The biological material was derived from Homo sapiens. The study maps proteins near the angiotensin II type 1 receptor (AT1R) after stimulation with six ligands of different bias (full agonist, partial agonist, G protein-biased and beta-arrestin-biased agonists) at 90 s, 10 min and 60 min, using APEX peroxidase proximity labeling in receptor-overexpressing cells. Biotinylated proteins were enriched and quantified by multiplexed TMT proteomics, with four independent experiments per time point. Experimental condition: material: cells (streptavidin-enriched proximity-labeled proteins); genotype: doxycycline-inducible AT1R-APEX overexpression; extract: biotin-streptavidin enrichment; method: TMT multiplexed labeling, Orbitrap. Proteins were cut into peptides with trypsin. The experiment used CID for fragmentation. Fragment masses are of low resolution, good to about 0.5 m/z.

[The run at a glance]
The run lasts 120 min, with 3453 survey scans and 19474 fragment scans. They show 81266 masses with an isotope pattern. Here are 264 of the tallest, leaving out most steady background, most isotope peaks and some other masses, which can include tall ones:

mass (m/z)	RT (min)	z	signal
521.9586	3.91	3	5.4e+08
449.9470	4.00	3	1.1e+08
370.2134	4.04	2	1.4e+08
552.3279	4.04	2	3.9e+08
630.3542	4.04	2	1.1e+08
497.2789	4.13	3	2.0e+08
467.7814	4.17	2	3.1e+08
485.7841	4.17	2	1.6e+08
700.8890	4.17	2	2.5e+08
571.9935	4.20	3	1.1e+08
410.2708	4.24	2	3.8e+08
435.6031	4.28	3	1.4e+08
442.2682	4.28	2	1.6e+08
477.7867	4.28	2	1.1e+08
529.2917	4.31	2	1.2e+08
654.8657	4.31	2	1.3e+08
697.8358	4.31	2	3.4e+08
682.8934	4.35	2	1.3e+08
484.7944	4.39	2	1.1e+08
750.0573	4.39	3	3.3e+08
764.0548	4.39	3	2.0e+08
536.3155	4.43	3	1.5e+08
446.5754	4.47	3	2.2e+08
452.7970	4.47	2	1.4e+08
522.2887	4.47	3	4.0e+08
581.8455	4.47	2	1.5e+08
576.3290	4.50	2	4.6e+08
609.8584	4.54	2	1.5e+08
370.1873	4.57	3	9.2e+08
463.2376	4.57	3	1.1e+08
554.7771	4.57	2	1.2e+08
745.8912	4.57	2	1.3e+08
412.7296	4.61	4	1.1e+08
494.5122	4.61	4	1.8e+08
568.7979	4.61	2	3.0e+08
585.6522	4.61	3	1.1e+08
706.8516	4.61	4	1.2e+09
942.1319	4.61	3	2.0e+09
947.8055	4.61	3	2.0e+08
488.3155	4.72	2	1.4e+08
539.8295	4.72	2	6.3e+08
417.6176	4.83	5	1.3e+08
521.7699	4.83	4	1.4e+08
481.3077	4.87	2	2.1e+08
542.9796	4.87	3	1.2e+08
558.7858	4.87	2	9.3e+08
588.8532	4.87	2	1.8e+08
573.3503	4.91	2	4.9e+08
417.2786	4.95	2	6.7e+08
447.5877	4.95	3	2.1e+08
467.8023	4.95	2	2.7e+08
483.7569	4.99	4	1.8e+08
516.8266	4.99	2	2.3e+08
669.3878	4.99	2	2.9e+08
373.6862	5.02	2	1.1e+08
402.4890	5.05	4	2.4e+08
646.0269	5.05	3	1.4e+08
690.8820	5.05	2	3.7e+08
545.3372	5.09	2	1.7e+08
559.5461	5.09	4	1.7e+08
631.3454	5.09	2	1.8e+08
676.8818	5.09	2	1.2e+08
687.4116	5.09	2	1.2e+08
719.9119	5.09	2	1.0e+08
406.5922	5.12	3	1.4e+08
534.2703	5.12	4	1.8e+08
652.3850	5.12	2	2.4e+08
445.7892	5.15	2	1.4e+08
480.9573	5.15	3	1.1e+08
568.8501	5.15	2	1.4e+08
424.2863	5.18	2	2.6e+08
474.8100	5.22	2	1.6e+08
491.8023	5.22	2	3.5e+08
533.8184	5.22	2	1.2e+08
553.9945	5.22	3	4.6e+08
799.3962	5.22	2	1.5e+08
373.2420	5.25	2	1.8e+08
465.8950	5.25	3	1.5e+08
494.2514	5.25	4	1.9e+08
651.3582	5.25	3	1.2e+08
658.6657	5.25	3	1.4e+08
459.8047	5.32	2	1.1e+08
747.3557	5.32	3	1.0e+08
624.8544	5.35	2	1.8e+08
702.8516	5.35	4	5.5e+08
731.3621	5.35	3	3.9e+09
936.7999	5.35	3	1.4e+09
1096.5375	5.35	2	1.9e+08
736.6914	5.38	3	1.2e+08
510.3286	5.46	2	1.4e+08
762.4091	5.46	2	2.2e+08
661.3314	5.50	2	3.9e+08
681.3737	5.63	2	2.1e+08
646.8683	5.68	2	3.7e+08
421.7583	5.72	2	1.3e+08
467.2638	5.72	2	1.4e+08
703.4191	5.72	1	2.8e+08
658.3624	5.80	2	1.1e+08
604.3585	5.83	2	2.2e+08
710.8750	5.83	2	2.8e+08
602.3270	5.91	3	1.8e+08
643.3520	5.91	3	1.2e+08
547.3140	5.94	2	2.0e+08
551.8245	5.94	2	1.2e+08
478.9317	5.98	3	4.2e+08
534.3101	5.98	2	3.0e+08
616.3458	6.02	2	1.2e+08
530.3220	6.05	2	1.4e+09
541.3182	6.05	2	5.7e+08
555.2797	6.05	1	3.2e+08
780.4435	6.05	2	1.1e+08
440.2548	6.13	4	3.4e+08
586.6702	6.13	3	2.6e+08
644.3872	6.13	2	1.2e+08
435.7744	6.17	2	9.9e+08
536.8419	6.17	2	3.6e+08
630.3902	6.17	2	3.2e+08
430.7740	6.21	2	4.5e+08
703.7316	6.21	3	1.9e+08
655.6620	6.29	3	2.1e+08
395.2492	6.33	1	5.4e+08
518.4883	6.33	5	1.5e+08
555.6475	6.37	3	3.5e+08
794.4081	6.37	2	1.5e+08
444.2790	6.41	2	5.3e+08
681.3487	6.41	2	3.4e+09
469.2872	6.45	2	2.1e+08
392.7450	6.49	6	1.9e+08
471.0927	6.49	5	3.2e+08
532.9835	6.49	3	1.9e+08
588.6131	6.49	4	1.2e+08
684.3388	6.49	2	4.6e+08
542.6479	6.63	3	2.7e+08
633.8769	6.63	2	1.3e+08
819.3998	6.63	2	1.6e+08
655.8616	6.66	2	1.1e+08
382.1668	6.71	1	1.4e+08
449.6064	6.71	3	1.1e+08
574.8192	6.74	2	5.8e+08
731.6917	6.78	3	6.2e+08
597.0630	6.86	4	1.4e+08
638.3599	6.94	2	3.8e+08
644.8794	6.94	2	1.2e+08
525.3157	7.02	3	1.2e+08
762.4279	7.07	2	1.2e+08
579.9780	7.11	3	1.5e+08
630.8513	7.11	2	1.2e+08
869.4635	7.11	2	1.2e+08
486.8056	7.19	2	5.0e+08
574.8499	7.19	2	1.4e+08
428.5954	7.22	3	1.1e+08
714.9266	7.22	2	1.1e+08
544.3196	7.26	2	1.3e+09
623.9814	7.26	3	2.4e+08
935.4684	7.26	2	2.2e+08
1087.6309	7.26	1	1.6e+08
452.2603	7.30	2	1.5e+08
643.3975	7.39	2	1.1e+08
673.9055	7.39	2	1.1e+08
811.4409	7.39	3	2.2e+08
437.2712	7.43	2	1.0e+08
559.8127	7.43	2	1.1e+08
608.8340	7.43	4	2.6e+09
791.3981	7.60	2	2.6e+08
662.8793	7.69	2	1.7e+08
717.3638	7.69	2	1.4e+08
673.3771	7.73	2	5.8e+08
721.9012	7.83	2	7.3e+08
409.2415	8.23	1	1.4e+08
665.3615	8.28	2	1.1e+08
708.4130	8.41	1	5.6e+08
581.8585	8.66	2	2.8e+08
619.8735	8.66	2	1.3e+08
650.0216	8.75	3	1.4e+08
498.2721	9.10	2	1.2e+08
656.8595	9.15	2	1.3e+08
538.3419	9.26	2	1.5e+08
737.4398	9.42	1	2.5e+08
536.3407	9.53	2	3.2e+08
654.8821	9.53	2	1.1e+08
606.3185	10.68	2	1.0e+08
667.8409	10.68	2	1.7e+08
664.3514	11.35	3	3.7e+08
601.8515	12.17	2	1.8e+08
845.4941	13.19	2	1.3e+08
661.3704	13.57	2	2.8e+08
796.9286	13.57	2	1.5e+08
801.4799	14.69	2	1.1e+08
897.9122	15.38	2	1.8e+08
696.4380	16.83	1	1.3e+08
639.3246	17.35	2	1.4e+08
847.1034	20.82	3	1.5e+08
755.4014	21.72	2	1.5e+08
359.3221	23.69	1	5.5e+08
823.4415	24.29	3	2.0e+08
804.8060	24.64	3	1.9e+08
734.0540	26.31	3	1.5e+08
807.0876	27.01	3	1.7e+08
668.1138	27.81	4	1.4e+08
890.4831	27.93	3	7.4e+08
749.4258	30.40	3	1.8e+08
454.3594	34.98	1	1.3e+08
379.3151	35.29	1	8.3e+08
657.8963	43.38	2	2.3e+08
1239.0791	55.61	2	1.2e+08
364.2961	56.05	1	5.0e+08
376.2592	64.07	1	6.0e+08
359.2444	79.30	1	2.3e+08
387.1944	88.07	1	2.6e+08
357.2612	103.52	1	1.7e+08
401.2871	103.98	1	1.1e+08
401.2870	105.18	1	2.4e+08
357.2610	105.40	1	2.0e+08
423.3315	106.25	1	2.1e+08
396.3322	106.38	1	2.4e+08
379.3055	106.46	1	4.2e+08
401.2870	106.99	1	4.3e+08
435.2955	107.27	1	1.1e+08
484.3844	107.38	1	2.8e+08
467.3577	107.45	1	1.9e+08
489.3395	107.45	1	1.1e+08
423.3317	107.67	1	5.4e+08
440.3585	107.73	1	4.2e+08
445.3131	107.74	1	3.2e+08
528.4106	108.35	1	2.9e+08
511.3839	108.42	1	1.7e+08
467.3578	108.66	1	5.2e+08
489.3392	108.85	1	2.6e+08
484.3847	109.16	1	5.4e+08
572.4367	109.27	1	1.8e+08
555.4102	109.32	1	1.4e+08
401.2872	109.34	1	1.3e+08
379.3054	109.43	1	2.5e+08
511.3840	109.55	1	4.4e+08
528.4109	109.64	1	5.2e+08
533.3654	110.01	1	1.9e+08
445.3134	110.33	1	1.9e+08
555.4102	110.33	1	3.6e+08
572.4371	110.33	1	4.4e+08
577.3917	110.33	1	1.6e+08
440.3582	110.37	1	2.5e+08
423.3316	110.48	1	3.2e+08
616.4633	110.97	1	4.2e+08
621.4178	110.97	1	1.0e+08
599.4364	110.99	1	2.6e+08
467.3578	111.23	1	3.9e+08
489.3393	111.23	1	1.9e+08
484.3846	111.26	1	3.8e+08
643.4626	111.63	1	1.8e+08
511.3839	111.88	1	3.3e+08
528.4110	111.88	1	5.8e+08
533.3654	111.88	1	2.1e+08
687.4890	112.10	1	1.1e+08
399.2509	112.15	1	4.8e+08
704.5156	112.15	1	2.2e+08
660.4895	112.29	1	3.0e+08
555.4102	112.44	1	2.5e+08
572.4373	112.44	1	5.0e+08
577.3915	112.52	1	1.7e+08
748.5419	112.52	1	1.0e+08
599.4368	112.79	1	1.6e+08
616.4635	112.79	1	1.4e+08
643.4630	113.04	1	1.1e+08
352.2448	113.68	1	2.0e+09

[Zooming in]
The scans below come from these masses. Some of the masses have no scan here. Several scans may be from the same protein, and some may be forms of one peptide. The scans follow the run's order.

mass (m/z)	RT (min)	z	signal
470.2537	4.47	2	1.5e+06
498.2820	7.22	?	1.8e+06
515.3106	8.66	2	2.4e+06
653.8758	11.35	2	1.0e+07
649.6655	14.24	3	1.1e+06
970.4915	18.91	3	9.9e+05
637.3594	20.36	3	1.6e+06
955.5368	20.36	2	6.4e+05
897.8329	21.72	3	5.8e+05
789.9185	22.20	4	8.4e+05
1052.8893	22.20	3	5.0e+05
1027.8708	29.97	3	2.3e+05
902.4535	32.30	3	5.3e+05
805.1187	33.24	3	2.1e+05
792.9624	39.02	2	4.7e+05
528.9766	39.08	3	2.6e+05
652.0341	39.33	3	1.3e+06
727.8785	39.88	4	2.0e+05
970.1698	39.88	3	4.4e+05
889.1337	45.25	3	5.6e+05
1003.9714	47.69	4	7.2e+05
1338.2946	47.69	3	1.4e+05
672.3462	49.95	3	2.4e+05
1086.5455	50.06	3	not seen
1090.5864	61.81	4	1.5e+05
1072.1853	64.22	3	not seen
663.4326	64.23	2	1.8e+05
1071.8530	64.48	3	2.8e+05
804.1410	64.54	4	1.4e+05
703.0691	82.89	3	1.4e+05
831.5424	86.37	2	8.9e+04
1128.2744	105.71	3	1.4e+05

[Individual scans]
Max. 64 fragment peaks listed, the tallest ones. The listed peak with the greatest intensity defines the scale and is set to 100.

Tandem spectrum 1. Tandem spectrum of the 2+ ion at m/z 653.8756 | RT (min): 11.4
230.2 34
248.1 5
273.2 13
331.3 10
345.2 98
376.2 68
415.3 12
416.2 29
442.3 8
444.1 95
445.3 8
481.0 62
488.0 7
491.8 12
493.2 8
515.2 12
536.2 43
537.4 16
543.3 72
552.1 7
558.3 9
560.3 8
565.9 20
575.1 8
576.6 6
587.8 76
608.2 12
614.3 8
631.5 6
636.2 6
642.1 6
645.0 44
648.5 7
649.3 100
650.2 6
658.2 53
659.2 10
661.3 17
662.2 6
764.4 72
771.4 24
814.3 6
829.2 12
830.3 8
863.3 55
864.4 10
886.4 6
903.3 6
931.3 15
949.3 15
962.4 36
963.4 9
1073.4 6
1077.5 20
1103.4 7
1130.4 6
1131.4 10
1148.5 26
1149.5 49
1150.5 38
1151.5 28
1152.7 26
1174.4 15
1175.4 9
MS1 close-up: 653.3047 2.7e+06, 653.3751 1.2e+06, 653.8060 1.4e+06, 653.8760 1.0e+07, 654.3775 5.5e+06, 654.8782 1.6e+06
Assignment: [+229.1629]-DVVDLC[+57.0215]K[+229.1629] (99%)
Peak assignments: y3+ (649.3) | b1+ (345.2) | b2+ (444.1) | y4+ (764.4) | b3+ (543.3) | y1+ (376.2) | y5+ (863.3) | b4+ (658.2) | precursor-H2O++ (645.0) | y2+ (536.2) | y6+ (962.4) | a2+ (416.2) | b5+ (771.4) | y2+ isotope (537.4) | b6+ (931.3) | a3+ (515.2) | b4+ isotope (659.2) | y5+ isotope (864.4) | y6+ isotope (963.4) | b2+ isotope (445.3) | y3+ isotope (650.2) | a6+ (903.3)

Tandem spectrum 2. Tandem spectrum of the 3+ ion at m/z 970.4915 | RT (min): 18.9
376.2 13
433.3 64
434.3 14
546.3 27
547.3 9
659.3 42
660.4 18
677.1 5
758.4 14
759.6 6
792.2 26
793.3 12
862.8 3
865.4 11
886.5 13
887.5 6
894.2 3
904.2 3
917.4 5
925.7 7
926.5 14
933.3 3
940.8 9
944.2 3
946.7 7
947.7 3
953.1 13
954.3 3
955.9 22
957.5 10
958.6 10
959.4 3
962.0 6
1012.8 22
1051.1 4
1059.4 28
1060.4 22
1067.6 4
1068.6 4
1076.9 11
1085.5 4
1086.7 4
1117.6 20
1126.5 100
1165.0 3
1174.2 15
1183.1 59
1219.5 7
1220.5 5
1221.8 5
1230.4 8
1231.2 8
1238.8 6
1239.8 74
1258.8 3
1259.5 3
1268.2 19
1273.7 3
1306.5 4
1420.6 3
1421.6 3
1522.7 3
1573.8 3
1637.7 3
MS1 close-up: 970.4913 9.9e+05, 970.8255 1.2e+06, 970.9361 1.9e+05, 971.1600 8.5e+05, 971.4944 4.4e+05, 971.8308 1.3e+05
Assignment: [+229.1629]-TSGSDDPGIC[+57.0215]SNTDSTQAQVLLGK[+229.1629] (99%)
Peak assignments: y2+ (433.3) | y4+ (659.3) | b9+ or y18++ (1059.4) | y3+ (546.3) | b6+ (792.2) | b18++ (1012.8) | y4+ isotope (660.4) | y5+ (758.4) | y2+ isotope (434.3) | y1+ (376.2) | y6+ (886.5) | b6+ isotope (793.3) | b19++ (1076.9) | y7+ (957.5) | y3+ isotope (547.3) | b10+ (1219.5) | y6+ isotope (887.5) | y5+ isotope (759.6) | b10+ isotope (1220.5) | b5+ (677.1) | b11+ (1306.5) | y8+ (1085.5) | y8-NH3+ (1068.6) | b12+ (1420.6) | y10+ (1273.7) | b12+ isotope (1421.6)

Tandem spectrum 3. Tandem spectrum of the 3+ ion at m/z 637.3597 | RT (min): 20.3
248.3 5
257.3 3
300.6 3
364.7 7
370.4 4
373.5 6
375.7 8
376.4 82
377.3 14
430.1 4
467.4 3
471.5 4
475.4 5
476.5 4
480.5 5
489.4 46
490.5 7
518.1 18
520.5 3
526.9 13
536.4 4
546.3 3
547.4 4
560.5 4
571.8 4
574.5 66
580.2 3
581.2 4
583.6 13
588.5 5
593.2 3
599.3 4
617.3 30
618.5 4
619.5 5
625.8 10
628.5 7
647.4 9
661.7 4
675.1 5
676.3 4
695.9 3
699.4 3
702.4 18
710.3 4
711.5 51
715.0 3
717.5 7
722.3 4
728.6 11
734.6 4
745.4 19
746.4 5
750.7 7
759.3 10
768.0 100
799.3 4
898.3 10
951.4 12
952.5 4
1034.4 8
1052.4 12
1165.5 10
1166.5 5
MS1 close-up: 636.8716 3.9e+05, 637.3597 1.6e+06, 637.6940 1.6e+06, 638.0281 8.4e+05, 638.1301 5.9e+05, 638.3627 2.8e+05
Assignment: [+229.1629]-YGEGDSLTLQQLK[+229.1629] (99%)
Peak assignments: b12++ (768.0) | y1+ or b5++ (376.4) | b9-H2O++ (574.5) | b11++ (711.5) | y2+ (489.4) | y3+ (617.3) | y4+ (745.4) | b11-H2O++ (702.4) | b9++ (583.6) | b8++ (526.9) | b7+ (951.4) | b8+ (1052.4) | b9+ (1165.5) | b10++ (647.4) | b8-H2O+ (1034.4) | y2+ isotope (490.5) | b9+ isotope (1166.5) | y6++ (480.5) | y4+ isotope (746.4) | y3-H2O+ (599.3) | b7+ isotope (952.5) | y8++ (580.2)

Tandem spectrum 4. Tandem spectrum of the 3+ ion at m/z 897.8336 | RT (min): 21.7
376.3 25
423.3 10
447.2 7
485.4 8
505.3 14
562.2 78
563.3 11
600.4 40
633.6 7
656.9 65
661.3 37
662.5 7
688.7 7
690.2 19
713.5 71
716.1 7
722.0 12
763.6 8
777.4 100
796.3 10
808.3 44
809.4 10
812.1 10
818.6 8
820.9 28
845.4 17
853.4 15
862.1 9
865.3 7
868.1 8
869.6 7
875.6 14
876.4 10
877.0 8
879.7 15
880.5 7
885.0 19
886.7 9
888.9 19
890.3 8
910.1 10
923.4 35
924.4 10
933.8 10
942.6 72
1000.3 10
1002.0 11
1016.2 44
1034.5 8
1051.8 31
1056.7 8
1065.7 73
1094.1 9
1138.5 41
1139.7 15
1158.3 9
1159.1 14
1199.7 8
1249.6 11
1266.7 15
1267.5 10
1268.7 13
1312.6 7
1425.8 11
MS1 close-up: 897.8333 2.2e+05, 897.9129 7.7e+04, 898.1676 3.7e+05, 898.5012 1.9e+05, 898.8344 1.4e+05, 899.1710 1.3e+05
Assignment: [+229.1629]-K[+229.1629]EEPQELLQSQDFVGEK[+229.1629] (99%)
Peak assignments: b9++ (777.4) | y3+ (562.2) | b14++ (1065.7) | b12++ or b4+ (942.6) | b8++ (713.5) | b7++ (656.9) | y5+ (808.3) | b13++ (1016.2) | y8+ (1138.5) | b6++ (600.4) | y4+ (661.3) | y6+ (923.4) | y7+ (1051.8) | b10++ (820.9) | y1+ (376.3) | y10++ (690.2) | b11++ (885.0) | b3+ (845.4) | y9+ (1266.7) | y13++ (875.6) | y2+ (505.3) | y9-NH3+ (1249.6) | y3+ isotope (563.3) | b8+ (1425.8) | y6+ isotope (924.4) | y5+ isotope (809.4) | b3++ (423.3) | y9+ isotope (1267.5) | b15++ (1094.1) | b14-H2O++ (1056.7) | b6+ (1199.7) | y7-NH3+ (1034.5) | y9++ (633.6) | y4+ isotope (662.5) | b7+ (1312.6)

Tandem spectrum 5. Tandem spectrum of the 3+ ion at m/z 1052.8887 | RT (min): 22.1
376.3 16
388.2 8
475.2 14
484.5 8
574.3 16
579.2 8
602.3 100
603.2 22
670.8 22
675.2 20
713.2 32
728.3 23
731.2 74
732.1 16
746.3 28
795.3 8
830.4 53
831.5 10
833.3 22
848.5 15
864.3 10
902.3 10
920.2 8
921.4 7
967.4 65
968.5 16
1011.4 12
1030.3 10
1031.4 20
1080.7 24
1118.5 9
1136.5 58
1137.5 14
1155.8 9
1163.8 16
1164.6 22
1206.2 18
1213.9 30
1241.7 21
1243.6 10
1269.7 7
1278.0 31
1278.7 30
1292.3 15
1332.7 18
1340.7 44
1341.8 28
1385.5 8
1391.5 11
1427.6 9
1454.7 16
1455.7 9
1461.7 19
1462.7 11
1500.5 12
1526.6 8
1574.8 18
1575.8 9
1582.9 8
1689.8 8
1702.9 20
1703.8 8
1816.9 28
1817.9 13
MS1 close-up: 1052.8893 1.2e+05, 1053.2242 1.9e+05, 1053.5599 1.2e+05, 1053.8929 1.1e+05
Assignment: [+229.1629]-SASVTASSESPVEIQNPYLHVEPEK[+229.1629] (99%)
Peak assignments: y3+ (602.3) | y4+ or b13++ (731.2) | y6+ (967.4) | b10+ (1136.5) | y5+ (830.4) | y9+ (1340.7) | y4-H2O+ (713.2) | b22++ (1278.0) | b21++ (1213.9) | b6+ (746.3) | b16+ (1816.9) | y7+ (1080.7) | b6-H2O+ or y10++ (728.3) | b20++ (1164.6) | y9++ (670.8) | b7+ (833.3) | y3+ isotope (603.2) | y20++ (1241.7) | b9-H2O+ (1031.4) | b5+ (675.2) | b15+ (1702.9) | b13+ (1461.7) | b14+ (1574.8) | y19++ (1206.2) | b12+ (1332.7) | y6+ isotope (968.5) | b4+ (574.3) | y10+ (1454.7) | y1+ (376.3) | y21++ (1292.3) | y12++ (848.5) | b10+ isotope (1137.5) | b3+ (475.2) | b16+ isotope (1817.9) | y15++ (1011.4) | b13+ isotope (1462.7) | b24++ (1391.5) | b8-H2O+ (902.3) | y8+ (1243.6) | y5+ isotope (831.5) | b10-H2O+ (1118.5) | y10+ isotope (1455.7) | b14+ isotope (1575.8) | y6++ (484.5) | b8+ (920.2) | y11+ (1582.9) | y23++ (1385.5) | b2+ (388.2) | b15+ isotope (1703.8)

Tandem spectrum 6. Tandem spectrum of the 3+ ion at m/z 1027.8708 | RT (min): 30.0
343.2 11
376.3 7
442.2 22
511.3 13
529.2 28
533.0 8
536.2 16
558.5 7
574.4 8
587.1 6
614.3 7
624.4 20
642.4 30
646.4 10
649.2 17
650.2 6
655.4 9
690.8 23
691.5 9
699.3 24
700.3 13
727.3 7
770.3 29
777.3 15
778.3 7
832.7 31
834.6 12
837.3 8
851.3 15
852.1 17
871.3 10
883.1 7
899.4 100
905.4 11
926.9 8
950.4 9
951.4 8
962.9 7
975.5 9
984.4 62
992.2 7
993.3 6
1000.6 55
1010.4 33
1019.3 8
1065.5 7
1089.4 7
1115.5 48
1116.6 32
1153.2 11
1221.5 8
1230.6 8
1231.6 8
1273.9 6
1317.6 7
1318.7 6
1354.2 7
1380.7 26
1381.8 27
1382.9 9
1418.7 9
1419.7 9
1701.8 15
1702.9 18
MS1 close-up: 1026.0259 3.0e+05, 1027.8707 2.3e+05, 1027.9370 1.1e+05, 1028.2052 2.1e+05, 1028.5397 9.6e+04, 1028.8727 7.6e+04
Assignment: [+229.1629]-DIIEHLNTSGAPADTSDPLQQIC[+57.0215]K[+229.1629] (99%)
Peak assignments: b17++ (984.4) | y17-H2O++ or y6-H2O+ (1000.6) | y7+ (1115.5) | y7+ isotope (1116.6) | b14++ (832.7) | b11+ isotope (1381.8) | b11+ (1380.7) | b11++ (690.8) | y13+ isotope (1702.9) | y3+ (649.2) | y2+ (536.2) | y13+ (1701.8) | y4+ (777.3) | y13++ (851.3) | b20++ (1153.2) | y5+ (905.4) | b10++ (655.4) | y10+ (1418.7) | y10+ isotope (1419.7) | b7++ (533.0) | y8+ (1230.6) | b16++ (926.9) | y8+ isotope (1231.6) | b5+ (837.3) | y1+ (376.3) | b15++ (883.1) | y7++ (558.5) | b19++ (1089.4) | y9+ (1317.6) | y4+ isotope (778.3) | y9+ isotope (1318.7) | y3+ isotope (650.2)

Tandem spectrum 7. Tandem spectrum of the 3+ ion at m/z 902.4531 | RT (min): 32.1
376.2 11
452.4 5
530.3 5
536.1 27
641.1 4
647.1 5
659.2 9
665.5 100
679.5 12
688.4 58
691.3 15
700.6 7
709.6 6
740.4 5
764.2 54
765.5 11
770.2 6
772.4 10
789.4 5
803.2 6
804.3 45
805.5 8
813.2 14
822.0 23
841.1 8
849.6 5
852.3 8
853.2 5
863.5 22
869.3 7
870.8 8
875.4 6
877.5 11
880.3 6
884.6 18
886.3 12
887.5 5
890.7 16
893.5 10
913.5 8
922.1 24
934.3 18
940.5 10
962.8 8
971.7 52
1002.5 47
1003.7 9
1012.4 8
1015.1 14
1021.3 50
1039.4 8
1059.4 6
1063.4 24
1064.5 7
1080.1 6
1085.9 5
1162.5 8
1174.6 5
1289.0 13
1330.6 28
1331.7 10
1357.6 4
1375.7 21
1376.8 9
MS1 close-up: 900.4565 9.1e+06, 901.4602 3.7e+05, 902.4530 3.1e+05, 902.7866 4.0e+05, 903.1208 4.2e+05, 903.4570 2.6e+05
Assignment: [+229.1629]-C[+57.0215]STLLVVGDNSPAVEAVVEC[+57.0215]NSR (99%)
Peak assignments: y5+ or y12++ (665.5) | b11++ (688.4) | y6+ (764.2) | b17++ (971.7) | b18++ (1021.3) | b7+ (1002.5) | b5+ (804.3) | y12+ (1330.6) | y4+ (536.1) | b16++ (922.1) | y9+ (1063.4) | b14++ (822.0) | y7+ (863.5) | b11+ (1375.7) | y8+ (934.3) | b4+ (691.3) | b11-H2O++ (679.5) | b15++ (886.3) | b15-H2O++ (877.5) | y3+ (376.2) | b13++ (772.4) | y12+ isotope (1331.7) | b7+ isotope (1003.7) | b11+ isotope (1376.8) | y16++ (852.3) | y10+ (1162.5) | y13++ (709.6) | b8+ (1059.4) | a6+ (875.4) | b9+ (1174.6) | b11-H2O+ (1357.6)

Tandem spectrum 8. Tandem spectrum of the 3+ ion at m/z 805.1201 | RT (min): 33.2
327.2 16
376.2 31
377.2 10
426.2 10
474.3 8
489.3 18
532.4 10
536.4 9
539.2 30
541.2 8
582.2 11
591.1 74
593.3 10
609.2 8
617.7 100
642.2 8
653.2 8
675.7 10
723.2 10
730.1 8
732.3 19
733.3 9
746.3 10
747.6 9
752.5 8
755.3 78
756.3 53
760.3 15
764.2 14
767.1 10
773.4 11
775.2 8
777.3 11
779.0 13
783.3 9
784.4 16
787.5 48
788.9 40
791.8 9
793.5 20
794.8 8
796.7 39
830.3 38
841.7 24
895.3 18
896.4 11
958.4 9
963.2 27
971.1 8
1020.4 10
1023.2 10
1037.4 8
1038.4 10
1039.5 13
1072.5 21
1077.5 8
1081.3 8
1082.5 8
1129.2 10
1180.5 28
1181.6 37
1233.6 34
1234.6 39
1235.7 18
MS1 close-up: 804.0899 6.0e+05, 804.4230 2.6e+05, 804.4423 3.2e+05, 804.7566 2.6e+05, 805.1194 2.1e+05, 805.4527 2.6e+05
Assignment: [+229.1629]-EDPALPTQVPLQYNELK[+229.1629] (99%)
Peak assignments: y8++ (617.7) | b5+ (755.3) | b9++ (591.1) | y12++ (830.3) | y8+ (1233.6) | y1+ (376.2) | b9+ (1180.5) | b15++ (963.2) | b13++ (841.7) | y4+ (732.3) | y5+ (895.3) | y2+ (489.3) | b12++ (760.3) | y5+ isotope (896.4) | b8-H2O++ (532.4) | y1+ isotope (377.2) | y4+ isotope (733.3) | b8++ (541.2) | b2+ (474.3) | b4+ (642.2) | b8+ (1081.3)

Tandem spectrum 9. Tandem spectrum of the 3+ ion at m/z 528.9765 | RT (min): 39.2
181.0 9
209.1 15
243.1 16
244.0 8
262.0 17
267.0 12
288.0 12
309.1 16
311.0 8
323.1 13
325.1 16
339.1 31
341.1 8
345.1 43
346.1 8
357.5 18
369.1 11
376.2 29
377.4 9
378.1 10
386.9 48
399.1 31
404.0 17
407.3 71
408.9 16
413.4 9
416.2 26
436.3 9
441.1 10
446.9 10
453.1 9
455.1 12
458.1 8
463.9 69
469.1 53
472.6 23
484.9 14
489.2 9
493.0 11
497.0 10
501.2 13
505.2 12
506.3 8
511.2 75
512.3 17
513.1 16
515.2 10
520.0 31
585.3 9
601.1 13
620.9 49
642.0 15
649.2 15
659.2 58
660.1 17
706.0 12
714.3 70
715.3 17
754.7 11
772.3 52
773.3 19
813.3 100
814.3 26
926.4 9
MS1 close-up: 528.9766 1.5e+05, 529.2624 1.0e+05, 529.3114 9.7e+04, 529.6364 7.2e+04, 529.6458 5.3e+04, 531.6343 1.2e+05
Assignment: [+229.1629]-LEELVLENAGLR (99%)
Peak assignments: b5+ (813.3) | b5++ (407.3) | b4+ (714.3) | b6++ (463.9) | y6+ (659.2) | y7+ (772.3) | b9++ (620.9) | y7++ (386.9) | y3+ (345.1) | y4-NH3+ (399.1) | y4+ (416.2) | b5+ isotope (814.3) | y7+ isotope (773.3) | b4+ isotope (715.3) | y6+ isotope (660.1) | b10++ (649.2) | b11++ (706.0) | y2+ (288.0) | b6+ (926.4) | b8++ (585.3) | y8++ (436.3)

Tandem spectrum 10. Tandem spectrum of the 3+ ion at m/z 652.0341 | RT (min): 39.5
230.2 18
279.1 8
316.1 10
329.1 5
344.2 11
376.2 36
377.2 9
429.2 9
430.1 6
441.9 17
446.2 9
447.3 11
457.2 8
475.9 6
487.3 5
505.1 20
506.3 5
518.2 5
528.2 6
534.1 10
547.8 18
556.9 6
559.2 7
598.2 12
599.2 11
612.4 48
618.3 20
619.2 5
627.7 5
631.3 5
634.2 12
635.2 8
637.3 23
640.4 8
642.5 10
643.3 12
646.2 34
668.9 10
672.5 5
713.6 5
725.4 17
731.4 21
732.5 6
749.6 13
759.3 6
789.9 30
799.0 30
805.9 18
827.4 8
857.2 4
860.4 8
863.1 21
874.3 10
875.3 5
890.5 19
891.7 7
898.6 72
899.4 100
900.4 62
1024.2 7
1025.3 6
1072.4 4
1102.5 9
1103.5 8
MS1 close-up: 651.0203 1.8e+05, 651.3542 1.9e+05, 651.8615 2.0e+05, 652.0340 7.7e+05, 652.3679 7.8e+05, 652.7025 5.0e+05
Assignment: [+229.1629]-AGVADPRASPGAGGGGAK[+229.1629] (99%)
Peak assignments: y1+ (376.2) | precursor-H2O+++ (646.2) | b17++ (789.9) | y16++ (799.0) | y5+ (618.3) | y15++ (749.6) | b5+ (643.3) | y2+ (447.3) | b13++ (668.9) | y1+ isotope (377.2) | a3+ or y2-H2O+ (429.2) | b3+ (457.2) | y17++ (827.4) | b12++ (640.4) | b4+ (528.2) | b12-H2O++ (631.3) | y5+ isotope (619.2) | y3-NH3+ (487.3)

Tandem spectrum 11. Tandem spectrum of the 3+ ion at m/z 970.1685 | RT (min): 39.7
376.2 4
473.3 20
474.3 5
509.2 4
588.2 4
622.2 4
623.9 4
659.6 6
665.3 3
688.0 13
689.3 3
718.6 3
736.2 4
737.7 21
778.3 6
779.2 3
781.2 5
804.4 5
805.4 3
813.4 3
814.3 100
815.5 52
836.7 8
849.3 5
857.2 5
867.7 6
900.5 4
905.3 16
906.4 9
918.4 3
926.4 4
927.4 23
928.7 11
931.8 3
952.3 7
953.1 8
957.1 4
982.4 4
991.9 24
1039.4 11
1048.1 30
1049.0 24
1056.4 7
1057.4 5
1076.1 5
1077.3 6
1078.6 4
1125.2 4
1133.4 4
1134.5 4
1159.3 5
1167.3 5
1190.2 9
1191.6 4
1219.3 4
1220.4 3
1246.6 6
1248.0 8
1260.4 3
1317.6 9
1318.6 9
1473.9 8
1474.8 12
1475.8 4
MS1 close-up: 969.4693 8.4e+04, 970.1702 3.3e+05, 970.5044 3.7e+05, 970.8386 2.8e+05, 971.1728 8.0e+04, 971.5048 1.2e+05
Assignment: [+229.1629]-LSSTADTPMLAGVSEYELPEDPK[+229.1629] (99%)
Peak assignments: y5+ (814.3) | y5+ isotope (815.5) | b18++ (1048.1) | b17++ (991.9) | y6+ (927.4) | b13++ (737.7) | y2+ (473.3) | b7+ (905.3) | b12++ (688.0) | b11+ (1317.6) | b11+ isotope (1318.6) | b7+ isotope (906.4) | b13+ (1473.9) | y7+ (1056.4) | b10+ (1246.6) | b6+ (804.4) | y7+ isotope (1057.4) | y2+ isotope (474.3) | b9+ (1133.4) | y1+ (376.2) | y3+ (588.2) | b5+ (689.3) | b6+ isotope (805.4)

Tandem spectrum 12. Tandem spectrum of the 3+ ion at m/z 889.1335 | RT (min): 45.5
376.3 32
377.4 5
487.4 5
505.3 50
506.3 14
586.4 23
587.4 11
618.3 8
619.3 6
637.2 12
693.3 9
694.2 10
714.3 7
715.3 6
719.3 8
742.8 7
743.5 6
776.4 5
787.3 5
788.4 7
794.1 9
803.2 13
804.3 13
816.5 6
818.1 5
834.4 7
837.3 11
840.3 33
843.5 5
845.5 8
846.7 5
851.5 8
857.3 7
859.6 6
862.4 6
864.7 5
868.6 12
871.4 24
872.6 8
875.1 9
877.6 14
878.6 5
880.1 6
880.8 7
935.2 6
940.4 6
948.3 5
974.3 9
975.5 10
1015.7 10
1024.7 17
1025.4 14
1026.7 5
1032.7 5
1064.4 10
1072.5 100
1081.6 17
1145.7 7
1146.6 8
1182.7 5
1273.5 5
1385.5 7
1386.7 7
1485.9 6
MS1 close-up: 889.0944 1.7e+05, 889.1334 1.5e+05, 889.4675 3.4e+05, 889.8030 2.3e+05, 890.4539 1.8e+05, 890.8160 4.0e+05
Assignment: [+229.1629]-IGLGC[+57.0215]GEGGEIIVTDMDTIEK[+229.1629] (99%)
Peak assignments: b19-H2O++ (1072.5) | y2+ (505.3) | y1+ (376.3) | b18++ (1024.7) | y2+ isotope (506.3) | b11++ (637.2) | b18-H2O++ (1015.7) | b17++ (974.3) | b12++ (693.3) | y3+ (618.3) | y4+ (719.3) | y5+ (834.4) | b12+ (1385.5) | b13++ (742.8) | b20++ (1145.7) | y5-H2O+ (816.5) | b6+ (787.3) | y1+ isotope (377.4)

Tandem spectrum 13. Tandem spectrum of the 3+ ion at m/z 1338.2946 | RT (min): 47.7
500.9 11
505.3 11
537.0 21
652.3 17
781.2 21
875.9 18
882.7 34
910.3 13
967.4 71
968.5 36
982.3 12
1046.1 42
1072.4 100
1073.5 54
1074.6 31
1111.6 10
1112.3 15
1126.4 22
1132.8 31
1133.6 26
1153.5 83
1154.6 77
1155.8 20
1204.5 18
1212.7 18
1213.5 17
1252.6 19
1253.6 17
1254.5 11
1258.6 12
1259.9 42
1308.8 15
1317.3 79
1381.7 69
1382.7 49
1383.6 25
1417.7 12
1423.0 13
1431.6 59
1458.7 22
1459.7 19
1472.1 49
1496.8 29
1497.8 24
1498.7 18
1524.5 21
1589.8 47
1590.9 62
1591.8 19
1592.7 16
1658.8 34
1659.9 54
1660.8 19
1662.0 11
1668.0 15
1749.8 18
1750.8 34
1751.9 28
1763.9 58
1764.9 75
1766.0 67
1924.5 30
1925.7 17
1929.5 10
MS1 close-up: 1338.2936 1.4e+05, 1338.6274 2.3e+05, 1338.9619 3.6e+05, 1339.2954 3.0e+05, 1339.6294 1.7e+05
Assignment: [+229.1629]-RVETNQDWSLMC[+57.0215]PNEC[+57.0215]PGLDEVWGEEFEK[+229.1629] (99%)
Peak assignments: b7+ (1072.4) | y7+ (1153.5) | y27++ (1764.9) | y6+ (967.4) | y9+ (1381.7) | y13+ (1763.9) | b7+ isotope (1073.5) | y9+ isotope (1382.7) | b11+ (1589.8) | y6+ isotope (968.5) | y13++ (882.7) | y17++ (1132.8) | y10+ (1496.8) | y10+ isotope (1497.8) | b10+ (1458.7) | y4+ (781.2) | b7++ (537.0) | b10+ isotope (1459.7) | y8+ (1252.6) | y18++ (1212.7) | b12+ (1749.8) | b12++ (875.9) | y3+ (652.3) | y8+ isotope (1253.6) | y5+ (910.3) | b8+ (1258.6) | y2+ (505.3)

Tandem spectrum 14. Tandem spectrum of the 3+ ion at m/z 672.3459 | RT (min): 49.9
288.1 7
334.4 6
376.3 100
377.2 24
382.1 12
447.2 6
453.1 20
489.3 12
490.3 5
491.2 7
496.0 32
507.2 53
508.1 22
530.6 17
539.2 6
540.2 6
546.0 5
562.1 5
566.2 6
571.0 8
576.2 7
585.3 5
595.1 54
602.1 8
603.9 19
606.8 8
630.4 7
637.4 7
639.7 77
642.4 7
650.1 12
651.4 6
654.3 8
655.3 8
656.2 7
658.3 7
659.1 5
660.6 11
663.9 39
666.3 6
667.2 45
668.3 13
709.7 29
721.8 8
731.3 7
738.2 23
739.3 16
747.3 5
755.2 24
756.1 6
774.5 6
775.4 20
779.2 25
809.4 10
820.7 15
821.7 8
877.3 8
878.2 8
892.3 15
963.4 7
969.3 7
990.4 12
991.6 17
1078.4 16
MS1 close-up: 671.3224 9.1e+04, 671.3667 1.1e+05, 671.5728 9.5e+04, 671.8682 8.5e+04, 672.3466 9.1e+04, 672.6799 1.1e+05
Assignment: [+229.1629]-EIEEFLSEAAC[+57.0215]MK[+229.1629] (99%)
Peak assignments: y1+ (376.3) | b9++ (639.7) | y2+ (507.2) | y3+ (667.2) | b6++ (496.0) | b11++ (755.2) | y1+ isotope (377.2) | y4+ (738.2) | y2+ isotope (508.1) | b8++ (603.9) | b12++ (820.7) | y3+ isotope (668.3) | b6+ (990.4) | y2-H2O+ (489.3) | y5+ (809.4) | b5+ (877.3) | b9-H2O++ (630.4) | b7++ (539.2)

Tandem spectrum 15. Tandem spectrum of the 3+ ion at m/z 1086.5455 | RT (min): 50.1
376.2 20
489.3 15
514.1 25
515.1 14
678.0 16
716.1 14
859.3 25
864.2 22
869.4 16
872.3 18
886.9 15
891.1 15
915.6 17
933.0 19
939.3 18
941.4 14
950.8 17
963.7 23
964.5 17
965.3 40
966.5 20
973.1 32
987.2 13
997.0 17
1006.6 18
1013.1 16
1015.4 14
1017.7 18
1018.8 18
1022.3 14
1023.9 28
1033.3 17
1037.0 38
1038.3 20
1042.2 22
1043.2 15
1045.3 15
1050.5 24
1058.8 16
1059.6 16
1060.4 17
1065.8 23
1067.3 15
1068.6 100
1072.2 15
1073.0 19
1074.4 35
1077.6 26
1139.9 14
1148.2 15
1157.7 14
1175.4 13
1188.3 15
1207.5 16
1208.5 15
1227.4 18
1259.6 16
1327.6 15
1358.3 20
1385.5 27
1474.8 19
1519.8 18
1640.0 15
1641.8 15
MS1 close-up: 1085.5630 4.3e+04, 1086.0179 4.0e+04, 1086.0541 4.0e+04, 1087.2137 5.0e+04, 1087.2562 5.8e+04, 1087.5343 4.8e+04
Assignment: unassigned

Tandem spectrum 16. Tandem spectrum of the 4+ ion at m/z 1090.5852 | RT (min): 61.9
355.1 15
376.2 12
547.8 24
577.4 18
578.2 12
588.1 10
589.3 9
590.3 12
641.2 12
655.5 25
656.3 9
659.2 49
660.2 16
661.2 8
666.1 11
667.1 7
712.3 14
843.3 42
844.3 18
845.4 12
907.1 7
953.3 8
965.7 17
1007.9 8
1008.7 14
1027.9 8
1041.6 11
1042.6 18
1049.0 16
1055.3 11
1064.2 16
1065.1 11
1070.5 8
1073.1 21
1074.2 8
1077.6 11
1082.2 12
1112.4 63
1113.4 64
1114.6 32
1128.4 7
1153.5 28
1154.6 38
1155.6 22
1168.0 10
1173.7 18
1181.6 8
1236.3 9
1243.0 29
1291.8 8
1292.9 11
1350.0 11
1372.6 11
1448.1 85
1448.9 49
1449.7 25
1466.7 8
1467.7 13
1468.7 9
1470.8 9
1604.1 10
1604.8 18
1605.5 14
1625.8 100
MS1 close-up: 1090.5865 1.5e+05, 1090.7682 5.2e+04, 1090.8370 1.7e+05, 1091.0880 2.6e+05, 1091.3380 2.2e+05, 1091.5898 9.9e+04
Assignment: [+229.1629]-EAASAPSPTAPEQPVDVEVQDLEEFALRPAPQGITIK[+229.1629] (90%)
Peak assignments: b10+ (1112.4) | b5+ (659.2) | b7+ (843.3) | y9+ (1153.5) | y10++ (655.5) | b7+ isotope (844.3) | y9++ (577.4) | y17++ (1064.2) | b5+ isotope (660.2) | y1+ (376.2) | b5-H2O+ (641.2) | y3+ (590.3) | b9+ (1041.6) | b4+ (588.1) | b28++ (1604.1) | y25+++ (1007.9) | b13+ (1466.7) | y18++ (1128.4)

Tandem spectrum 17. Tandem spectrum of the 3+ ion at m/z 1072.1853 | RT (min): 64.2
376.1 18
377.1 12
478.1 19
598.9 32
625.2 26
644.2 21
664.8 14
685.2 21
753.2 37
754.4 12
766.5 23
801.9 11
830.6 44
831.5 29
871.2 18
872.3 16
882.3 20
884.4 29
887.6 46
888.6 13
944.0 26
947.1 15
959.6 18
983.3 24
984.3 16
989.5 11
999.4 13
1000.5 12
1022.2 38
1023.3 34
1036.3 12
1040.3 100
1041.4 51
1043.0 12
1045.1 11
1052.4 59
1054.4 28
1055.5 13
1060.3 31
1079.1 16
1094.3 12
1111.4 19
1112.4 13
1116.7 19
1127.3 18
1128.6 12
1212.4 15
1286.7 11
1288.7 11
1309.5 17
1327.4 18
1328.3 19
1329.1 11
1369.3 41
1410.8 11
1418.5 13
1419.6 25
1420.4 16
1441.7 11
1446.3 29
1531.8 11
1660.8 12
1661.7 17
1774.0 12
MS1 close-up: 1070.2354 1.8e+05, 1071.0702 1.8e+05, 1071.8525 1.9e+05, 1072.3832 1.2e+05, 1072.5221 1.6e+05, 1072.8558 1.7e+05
Assignment: [+229.1629]-QVEVDAQQC[+57.0215]MLEILDTAGTEQFTAMR via the M+1 peak (70%)
Peak assignments: y9+ (1040.3) | b16++ (1052.4) | y9+ isotope (1041.4) | b13++ (887.6) | y6+ (753.2) | b14++ (944.0) | y5+ (625.2) | b23++ or y25-H2O++ (1419.6) | y8+ (983.3) | b9++ (644.2) | b4+ (685.2) | y7+ (882.3) | y4+ (478.1) | y10+ (1111.4) | b8+ (1127.3) | b6+ (871.2) | y12+ (1327.4) | y12-H2O+ (1309.5) | y8+ isotope (984.3) | y11+ (1212.4) | b7+ (999.4) | y10+ isotope (1112.4) | b10+ (1418.5) | y6+ isotope (754.4) | b16-H2O++ (1043.0)

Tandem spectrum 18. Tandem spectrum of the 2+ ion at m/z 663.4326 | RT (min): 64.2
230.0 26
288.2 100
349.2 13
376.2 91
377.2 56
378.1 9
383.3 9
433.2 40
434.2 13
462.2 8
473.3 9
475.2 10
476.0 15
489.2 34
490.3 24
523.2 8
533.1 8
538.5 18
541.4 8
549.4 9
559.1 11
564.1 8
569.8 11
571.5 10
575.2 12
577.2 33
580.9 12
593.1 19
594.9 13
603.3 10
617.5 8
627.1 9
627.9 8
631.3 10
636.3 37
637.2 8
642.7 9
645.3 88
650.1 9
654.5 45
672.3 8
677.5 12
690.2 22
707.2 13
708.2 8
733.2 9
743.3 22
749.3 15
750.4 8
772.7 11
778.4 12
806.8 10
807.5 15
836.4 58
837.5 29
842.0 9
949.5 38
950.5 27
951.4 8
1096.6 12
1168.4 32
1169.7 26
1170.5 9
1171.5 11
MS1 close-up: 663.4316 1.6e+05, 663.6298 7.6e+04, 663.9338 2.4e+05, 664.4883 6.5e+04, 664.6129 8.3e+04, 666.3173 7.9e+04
Assignment: [+229.1629]-FLSLFLK[+229.1629] (50%); or [+229.1629]-FLSIFLK[+229.1629] (50%)
Peak assignments for the leading candidate: y1+ (376.2) | y5+ (836.4) | precursor-H2O++ (654.5) | y6+ (949.5) | y3+ (636.3) | y2+ (489.2) | b3+ (577.2) | y5+ isotope (837.5) | b4+ (690.2) | y4+ (749.3) | a1+ (349.2) | b3-H2O+ (559.1) | y6++ (475.2) | a3+ (549.4) | y4+ isotope (750.4) | a2+ (462.2) | y3+ isotope (637.2) | b4-H2O+ (672.3)

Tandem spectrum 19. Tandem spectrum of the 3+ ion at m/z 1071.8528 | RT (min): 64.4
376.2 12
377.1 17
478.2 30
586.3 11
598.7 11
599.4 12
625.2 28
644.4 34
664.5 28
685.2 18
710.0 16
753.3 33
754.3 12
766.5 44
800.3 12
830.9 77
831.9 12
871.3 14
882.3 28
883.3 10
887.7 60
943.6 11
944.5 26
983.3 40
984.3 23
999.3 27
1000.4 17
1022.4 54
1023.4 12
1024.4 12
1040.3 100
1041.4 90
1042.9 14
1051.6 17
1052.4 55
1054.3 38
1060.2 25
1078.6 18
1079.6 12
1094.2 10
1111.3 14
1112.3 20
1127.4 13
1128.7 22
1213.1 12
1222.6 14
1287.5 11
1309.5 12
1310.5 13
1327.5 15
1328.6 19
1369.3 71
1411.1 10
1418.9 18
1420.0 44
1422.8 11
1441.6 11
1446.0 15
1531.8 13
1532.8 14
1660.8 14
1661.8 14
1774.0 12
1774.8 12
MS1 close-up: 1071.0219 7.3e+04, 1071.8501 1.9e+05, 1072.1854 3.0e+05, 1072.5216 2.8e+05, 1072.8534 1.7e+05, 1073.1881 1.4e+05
Assignment: [+229.1629]-QVEVDAQQC[+57.0215]MLEILDTAGTEQFTAMR (99%)
Peak assignments: y9+ (1040.3) | b12++ (830.9) | b13++ (887.7) | b16++ (1052.4) | y9-H2O+ (1022.4) | b11++ (766.5) | y8+ (983.3) | b9++ (644.4) | y6+ (753.3) | y4+ (478.2) | y12++ (664.5) | y7+ (882.3) | y5+ (625.2) | b7+ (999.3) | y8+ isotope (984.3) | b17-H2O++ (1078.6) | b4+ (685.2) | y3+ (377.1) | b7+ isotope (1000.4) | y12+ (1327.5) | b16-H2O++ (1042.9) | b6+ (871.3) | b11+ isotope (1532.8) | y10+ (1111.3) | b12+ isotope (1661.8) | b12+ (1660.8) | y12-NH3+ (1310.5) | b8+ (1127.4) | b11+ (1531.8) | y6+ isotope (754.3) | b5+ (800.3) | y12-H2O+ (1309.5) | y9-H2O+ isotope (1023.4) | b9+ (1287.5) | b3+ (586.3) | y7+ isotope (883.3)

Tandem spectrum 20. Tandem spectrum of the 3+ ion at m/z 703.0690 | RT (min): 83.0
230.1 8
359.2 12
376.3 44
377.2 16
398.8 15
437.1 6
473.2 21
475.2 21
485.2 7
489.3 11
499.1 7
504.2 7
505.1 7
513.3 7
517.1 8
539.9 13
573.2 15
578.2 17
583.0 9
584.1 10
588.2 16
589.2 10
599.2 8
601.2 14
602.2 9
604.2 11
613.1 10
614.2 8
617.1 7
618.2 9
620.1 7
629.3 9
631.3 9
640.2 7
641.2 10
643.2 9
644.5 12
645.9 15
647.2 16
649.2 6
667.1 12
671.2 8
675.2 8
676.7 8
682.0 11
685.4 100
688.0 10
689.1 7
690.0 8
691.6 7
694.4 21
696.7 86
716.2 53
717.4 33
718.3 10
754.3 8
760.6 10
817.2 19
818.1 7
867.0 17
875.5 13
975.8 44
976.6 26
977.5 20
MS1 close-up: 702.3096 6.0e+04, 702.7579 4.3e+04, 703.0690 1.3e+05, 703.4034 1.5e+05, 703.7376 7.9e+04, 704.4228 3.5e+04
Assignment: [+229.1629]-ELEDLLSPLEELVK[+229.1629] plus a sodium ion in place of a proton (+21.982 Da), site not determined (90%)
Peak assignments: y10++ (696.7) | b4+ (716.2) | y1+ (376.3) | y4+ (717.4) | y2+ (475.2) | y3+ (588.2) | y1+ isotope (377.2) | a3+ (573.2) | b3+ (601.2) | y7++ (539.9) | y4+ isotope (718.3) | b11++ (760.6)

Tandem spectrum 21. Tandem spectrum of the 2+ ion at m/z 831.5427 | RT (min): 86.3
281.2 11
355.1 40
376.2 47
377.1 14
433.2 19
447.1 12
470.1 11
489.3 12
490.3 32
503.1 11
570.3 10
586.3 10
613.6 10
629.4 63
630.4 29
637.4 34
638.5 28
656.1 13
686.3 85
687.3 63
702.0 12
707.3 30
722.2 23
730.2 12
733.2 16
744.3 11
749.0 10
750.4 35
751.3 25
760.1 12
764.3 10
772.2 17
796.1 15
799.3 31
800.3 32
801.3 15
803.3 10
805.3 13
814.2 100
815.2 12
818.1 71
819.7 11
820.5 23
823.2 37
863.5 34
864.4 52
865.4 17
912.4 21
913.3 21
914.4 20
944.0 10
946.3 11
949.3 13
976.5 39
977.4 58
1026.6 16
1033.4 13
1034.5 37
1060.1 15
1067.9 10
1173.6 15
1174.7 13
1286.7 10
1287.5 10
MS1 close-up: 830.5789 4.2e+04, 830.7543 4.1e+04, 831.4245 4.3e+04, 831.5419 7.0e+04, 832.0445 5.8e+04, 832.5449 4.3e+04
Assignment: [+229.1629]-FLFILLGPVGK[+229.1629] (99%)
Peak assignments: y5+ (686.3) | y4+ (629.4) | y1+ (376.2) | b6+ (976.5) | b4+ (750.4) | b3+ (637.4) | b5+ (863.5) | b2+ (490.3) | y6+ (799.3) | y4+ isotope (630.4) | y7+ (912.4) | y2+ (433.2) | b7+ (1033.4) | b10+ isotope (1287.5) | b10+ (1286.7)

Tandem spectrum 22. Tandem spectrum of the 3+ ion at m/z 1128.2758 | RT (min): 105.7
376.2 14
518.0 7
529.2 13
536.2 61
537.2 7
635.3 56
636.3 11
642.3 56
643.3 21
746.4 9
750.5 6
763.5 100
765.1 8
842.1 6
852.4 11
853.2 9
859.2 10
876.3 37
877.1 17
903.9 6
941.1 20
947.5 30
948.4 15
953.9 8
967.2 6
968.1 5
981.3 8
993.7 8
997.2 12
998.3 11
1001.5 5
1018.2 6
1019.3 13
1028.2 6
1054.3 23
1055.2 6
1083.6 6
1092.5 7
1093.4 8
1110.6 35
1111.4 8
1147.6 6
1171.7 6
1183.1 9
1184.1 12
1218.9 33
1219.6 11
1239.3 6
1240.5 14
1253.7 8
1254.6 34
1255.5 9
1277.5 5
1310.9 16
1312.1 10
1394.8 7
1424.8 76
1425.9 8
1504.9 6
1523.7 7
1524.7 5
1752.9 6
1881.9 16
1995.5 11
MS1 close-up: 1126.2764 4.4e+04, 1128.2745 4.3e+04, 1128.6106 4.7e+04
Assignment: [+229.1629]-DLALPIGNELEEDLEILEEAALQVC[+57.0215]K[+229.1629] (99%)
Peak assignments: y4+ (763.5) | y2+ (536.2) | y3+ (635.3) | b4+ (642.3) | b14++ or y5+ (876.3) | b21++ (1254.6) | b20++ (1218.9) | y6+ (947.5) | b17++ (1054.3) | b4+ isotope (643.3) | b15++ (941.1) | b22++ (1310.9) | y6+ isotope (948.4) | y1+ (376.2) | b3+ (529.2) | b16++ (997.2) | b6+ (852.4) | y3+ isotope (636.3) | y4-NH3+ (746.4) | b19++ (1183.1) | y2+ isotope (537.2) | b11+ (1394.8) | b12+ (1523.7) | y18-H2O++ (1171.7) | y8+ (1147.6) | b12+ isotope (1524.7) | y7-NH3+ (1001.5)

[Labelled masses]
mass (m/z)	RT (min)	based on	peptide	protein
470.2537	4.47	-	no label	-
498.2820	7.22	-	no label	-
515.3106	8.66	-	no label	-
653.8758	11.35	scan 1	[+229.1629]-DVVDLC[+57.0215]K[+229.1629]	TP53BP2
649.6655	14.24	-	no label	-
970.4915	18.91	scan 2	[+229.1629]-TSGSDDPGIC[+57.0215]SNTDSTQAQVLLGK[+229.1629]	EHBP1
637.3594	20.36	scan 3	[+229.1629]-YGEGDSLTLQQLK[+229.1629]	SLC39A14
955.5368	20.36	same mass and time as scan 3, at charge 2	[+229.1629]-YGEGDSLTLQQLK[+229.1629]	SLC39A14
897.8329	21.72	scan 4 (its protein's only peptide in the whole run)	[+229.1629]-K[+229.1629]EEPQELLQSQDFVGEK[+229.1629]	ATE1 (rests on one peptide)
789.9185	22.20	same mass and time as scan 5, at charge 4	[+229.1629]-SASVTASSESPVEIQNPYLHVEPEK[+229.1629]	TP53BP2
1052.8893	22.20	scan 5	[+229.1629]-SASVTASSESPVEIQNPYLHVEPEK[+229.1629]	TP53BP2
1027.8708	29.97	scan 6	[+229.1629]-DIIEHLNTSGAPADTSDPLQQIC[+57.0215]K[+229.1629]	NUP62
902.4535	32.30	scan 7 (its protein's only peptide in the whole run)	[+229.1629]-C[+57.0215]STLLVVGDNSPAVEAVVEC[+57.0215]NSR	NDRG3 (rests on one peptide)
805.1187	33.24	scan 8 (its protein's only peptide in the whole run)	[+229.1629]-EDPALPTQVPLQYNELK[+229.1629]	CIT (rests on one peptide)
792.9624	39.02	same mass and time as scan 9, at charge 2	[+229.1629]-LEELVLENAGLR	CARMIL1
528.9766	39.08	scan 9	[+229.1629]-LEELVLENAGLR	CARMIL1
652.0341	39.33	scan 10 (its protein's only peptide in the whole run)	[+229.1629]-AGVADPRASPGAGGGGAK[+229.1629]	BHLHE22 (rests on one peptide)
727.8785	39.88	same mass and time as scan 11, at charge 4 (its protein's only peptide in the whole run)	[+229.1629]-LSSTADTPMLAGVSEYELPEDPK[+229.1629]	FGFR2 (rests on one peptide)
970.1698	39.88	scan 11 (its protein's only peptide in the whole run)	[+229.1629]-LSSTADTPMLAGVSEYELPEDPK[+229.1629]	FGFR2 (rests on one peptide)
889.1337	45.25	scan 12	[+229.1629]-IGLGC[+57.0215]GEGGEIIVTDMDTIEK[+229.1629]	UBA1
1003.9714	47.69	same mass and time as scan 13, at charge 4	[+229.1629]-RVETNQDWSLMC[+57.0215]PNEC[+57.0215]PGLDEVWGEEFEK[+229.1629]	RRM1
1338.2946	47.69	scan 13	[+229.1629]-RVETNQDWSLMC[+57.0215]PNEC[+57.0215]PGLDEVWGEEFEK[+229.1629]	RRM1
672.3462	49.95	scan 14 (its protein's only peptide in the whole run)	[+229.1629]-EIEEFLSEAAC[+57.0215]MK[+229.1629]	MERTK (rests on one peptide)
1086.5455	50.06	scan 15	no label	-
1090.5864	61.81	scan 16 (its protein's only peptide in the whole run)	[+229.1629]-EAASAPSPTAPEQPVDVEVQDLEEFALRPAPQGITIK[+229.1629]	TUB (rests on one peptide)
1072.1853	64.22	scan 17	[+229.1629]-QVEVDAQQC[+57.0215]MLEILDTAGTEQFTAMR via the M+1 peak (uncertain)	RAP1B (or a close relative), if the peptide is right
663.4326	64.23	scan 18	[+229.1629]-FLSLFLK[+229.1629] (I or L uncertain)	LTN1 (or a close relative)
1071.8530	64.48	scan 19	[+229.1629]-QVEVDAQQC[+57.0215]MLEILDTAGTEQFTAMR	RAP1B (or a close relative)
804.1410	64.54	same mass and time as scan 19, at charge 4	[+229.1629]-QVEVDAQQC[+57.0215]MLEILDTAGTEQFTAMR	RAP1B (or a close relative)
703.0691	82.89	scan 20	[+229.1629]-ELEDLLSPLEELVK[+229.1629] + a sodium ion in place of a proton (+21.982 Da) (site open)	NUP62
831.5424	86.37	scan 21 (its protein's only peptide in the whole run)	[+229.1629]-FLFILLGPVGK[+229.1629]	SLC4A8 (rests on one peptide)
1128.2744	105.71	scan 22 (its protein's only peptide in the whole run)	[+229.1629]-DLALPIGNELEEDLEILEEAALQVC[+57.0215]K[+229.1629]	MYCBP2 (rests on one peptide)

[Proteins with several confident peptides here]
- Scans 1 and 5: 2 peptides of Apoptosis-stimulating of p53 protein 2 (TP53BP2, Q13625). These scans cover residues 30-36 and 774-798 of its 1128 residues.
- Scans 6 and 20: 2 peptides of Nuclear pore glycoprotein p62 (NUP62, P37198). These scans cover residues 402-415 and 453-476 of its 522 residues.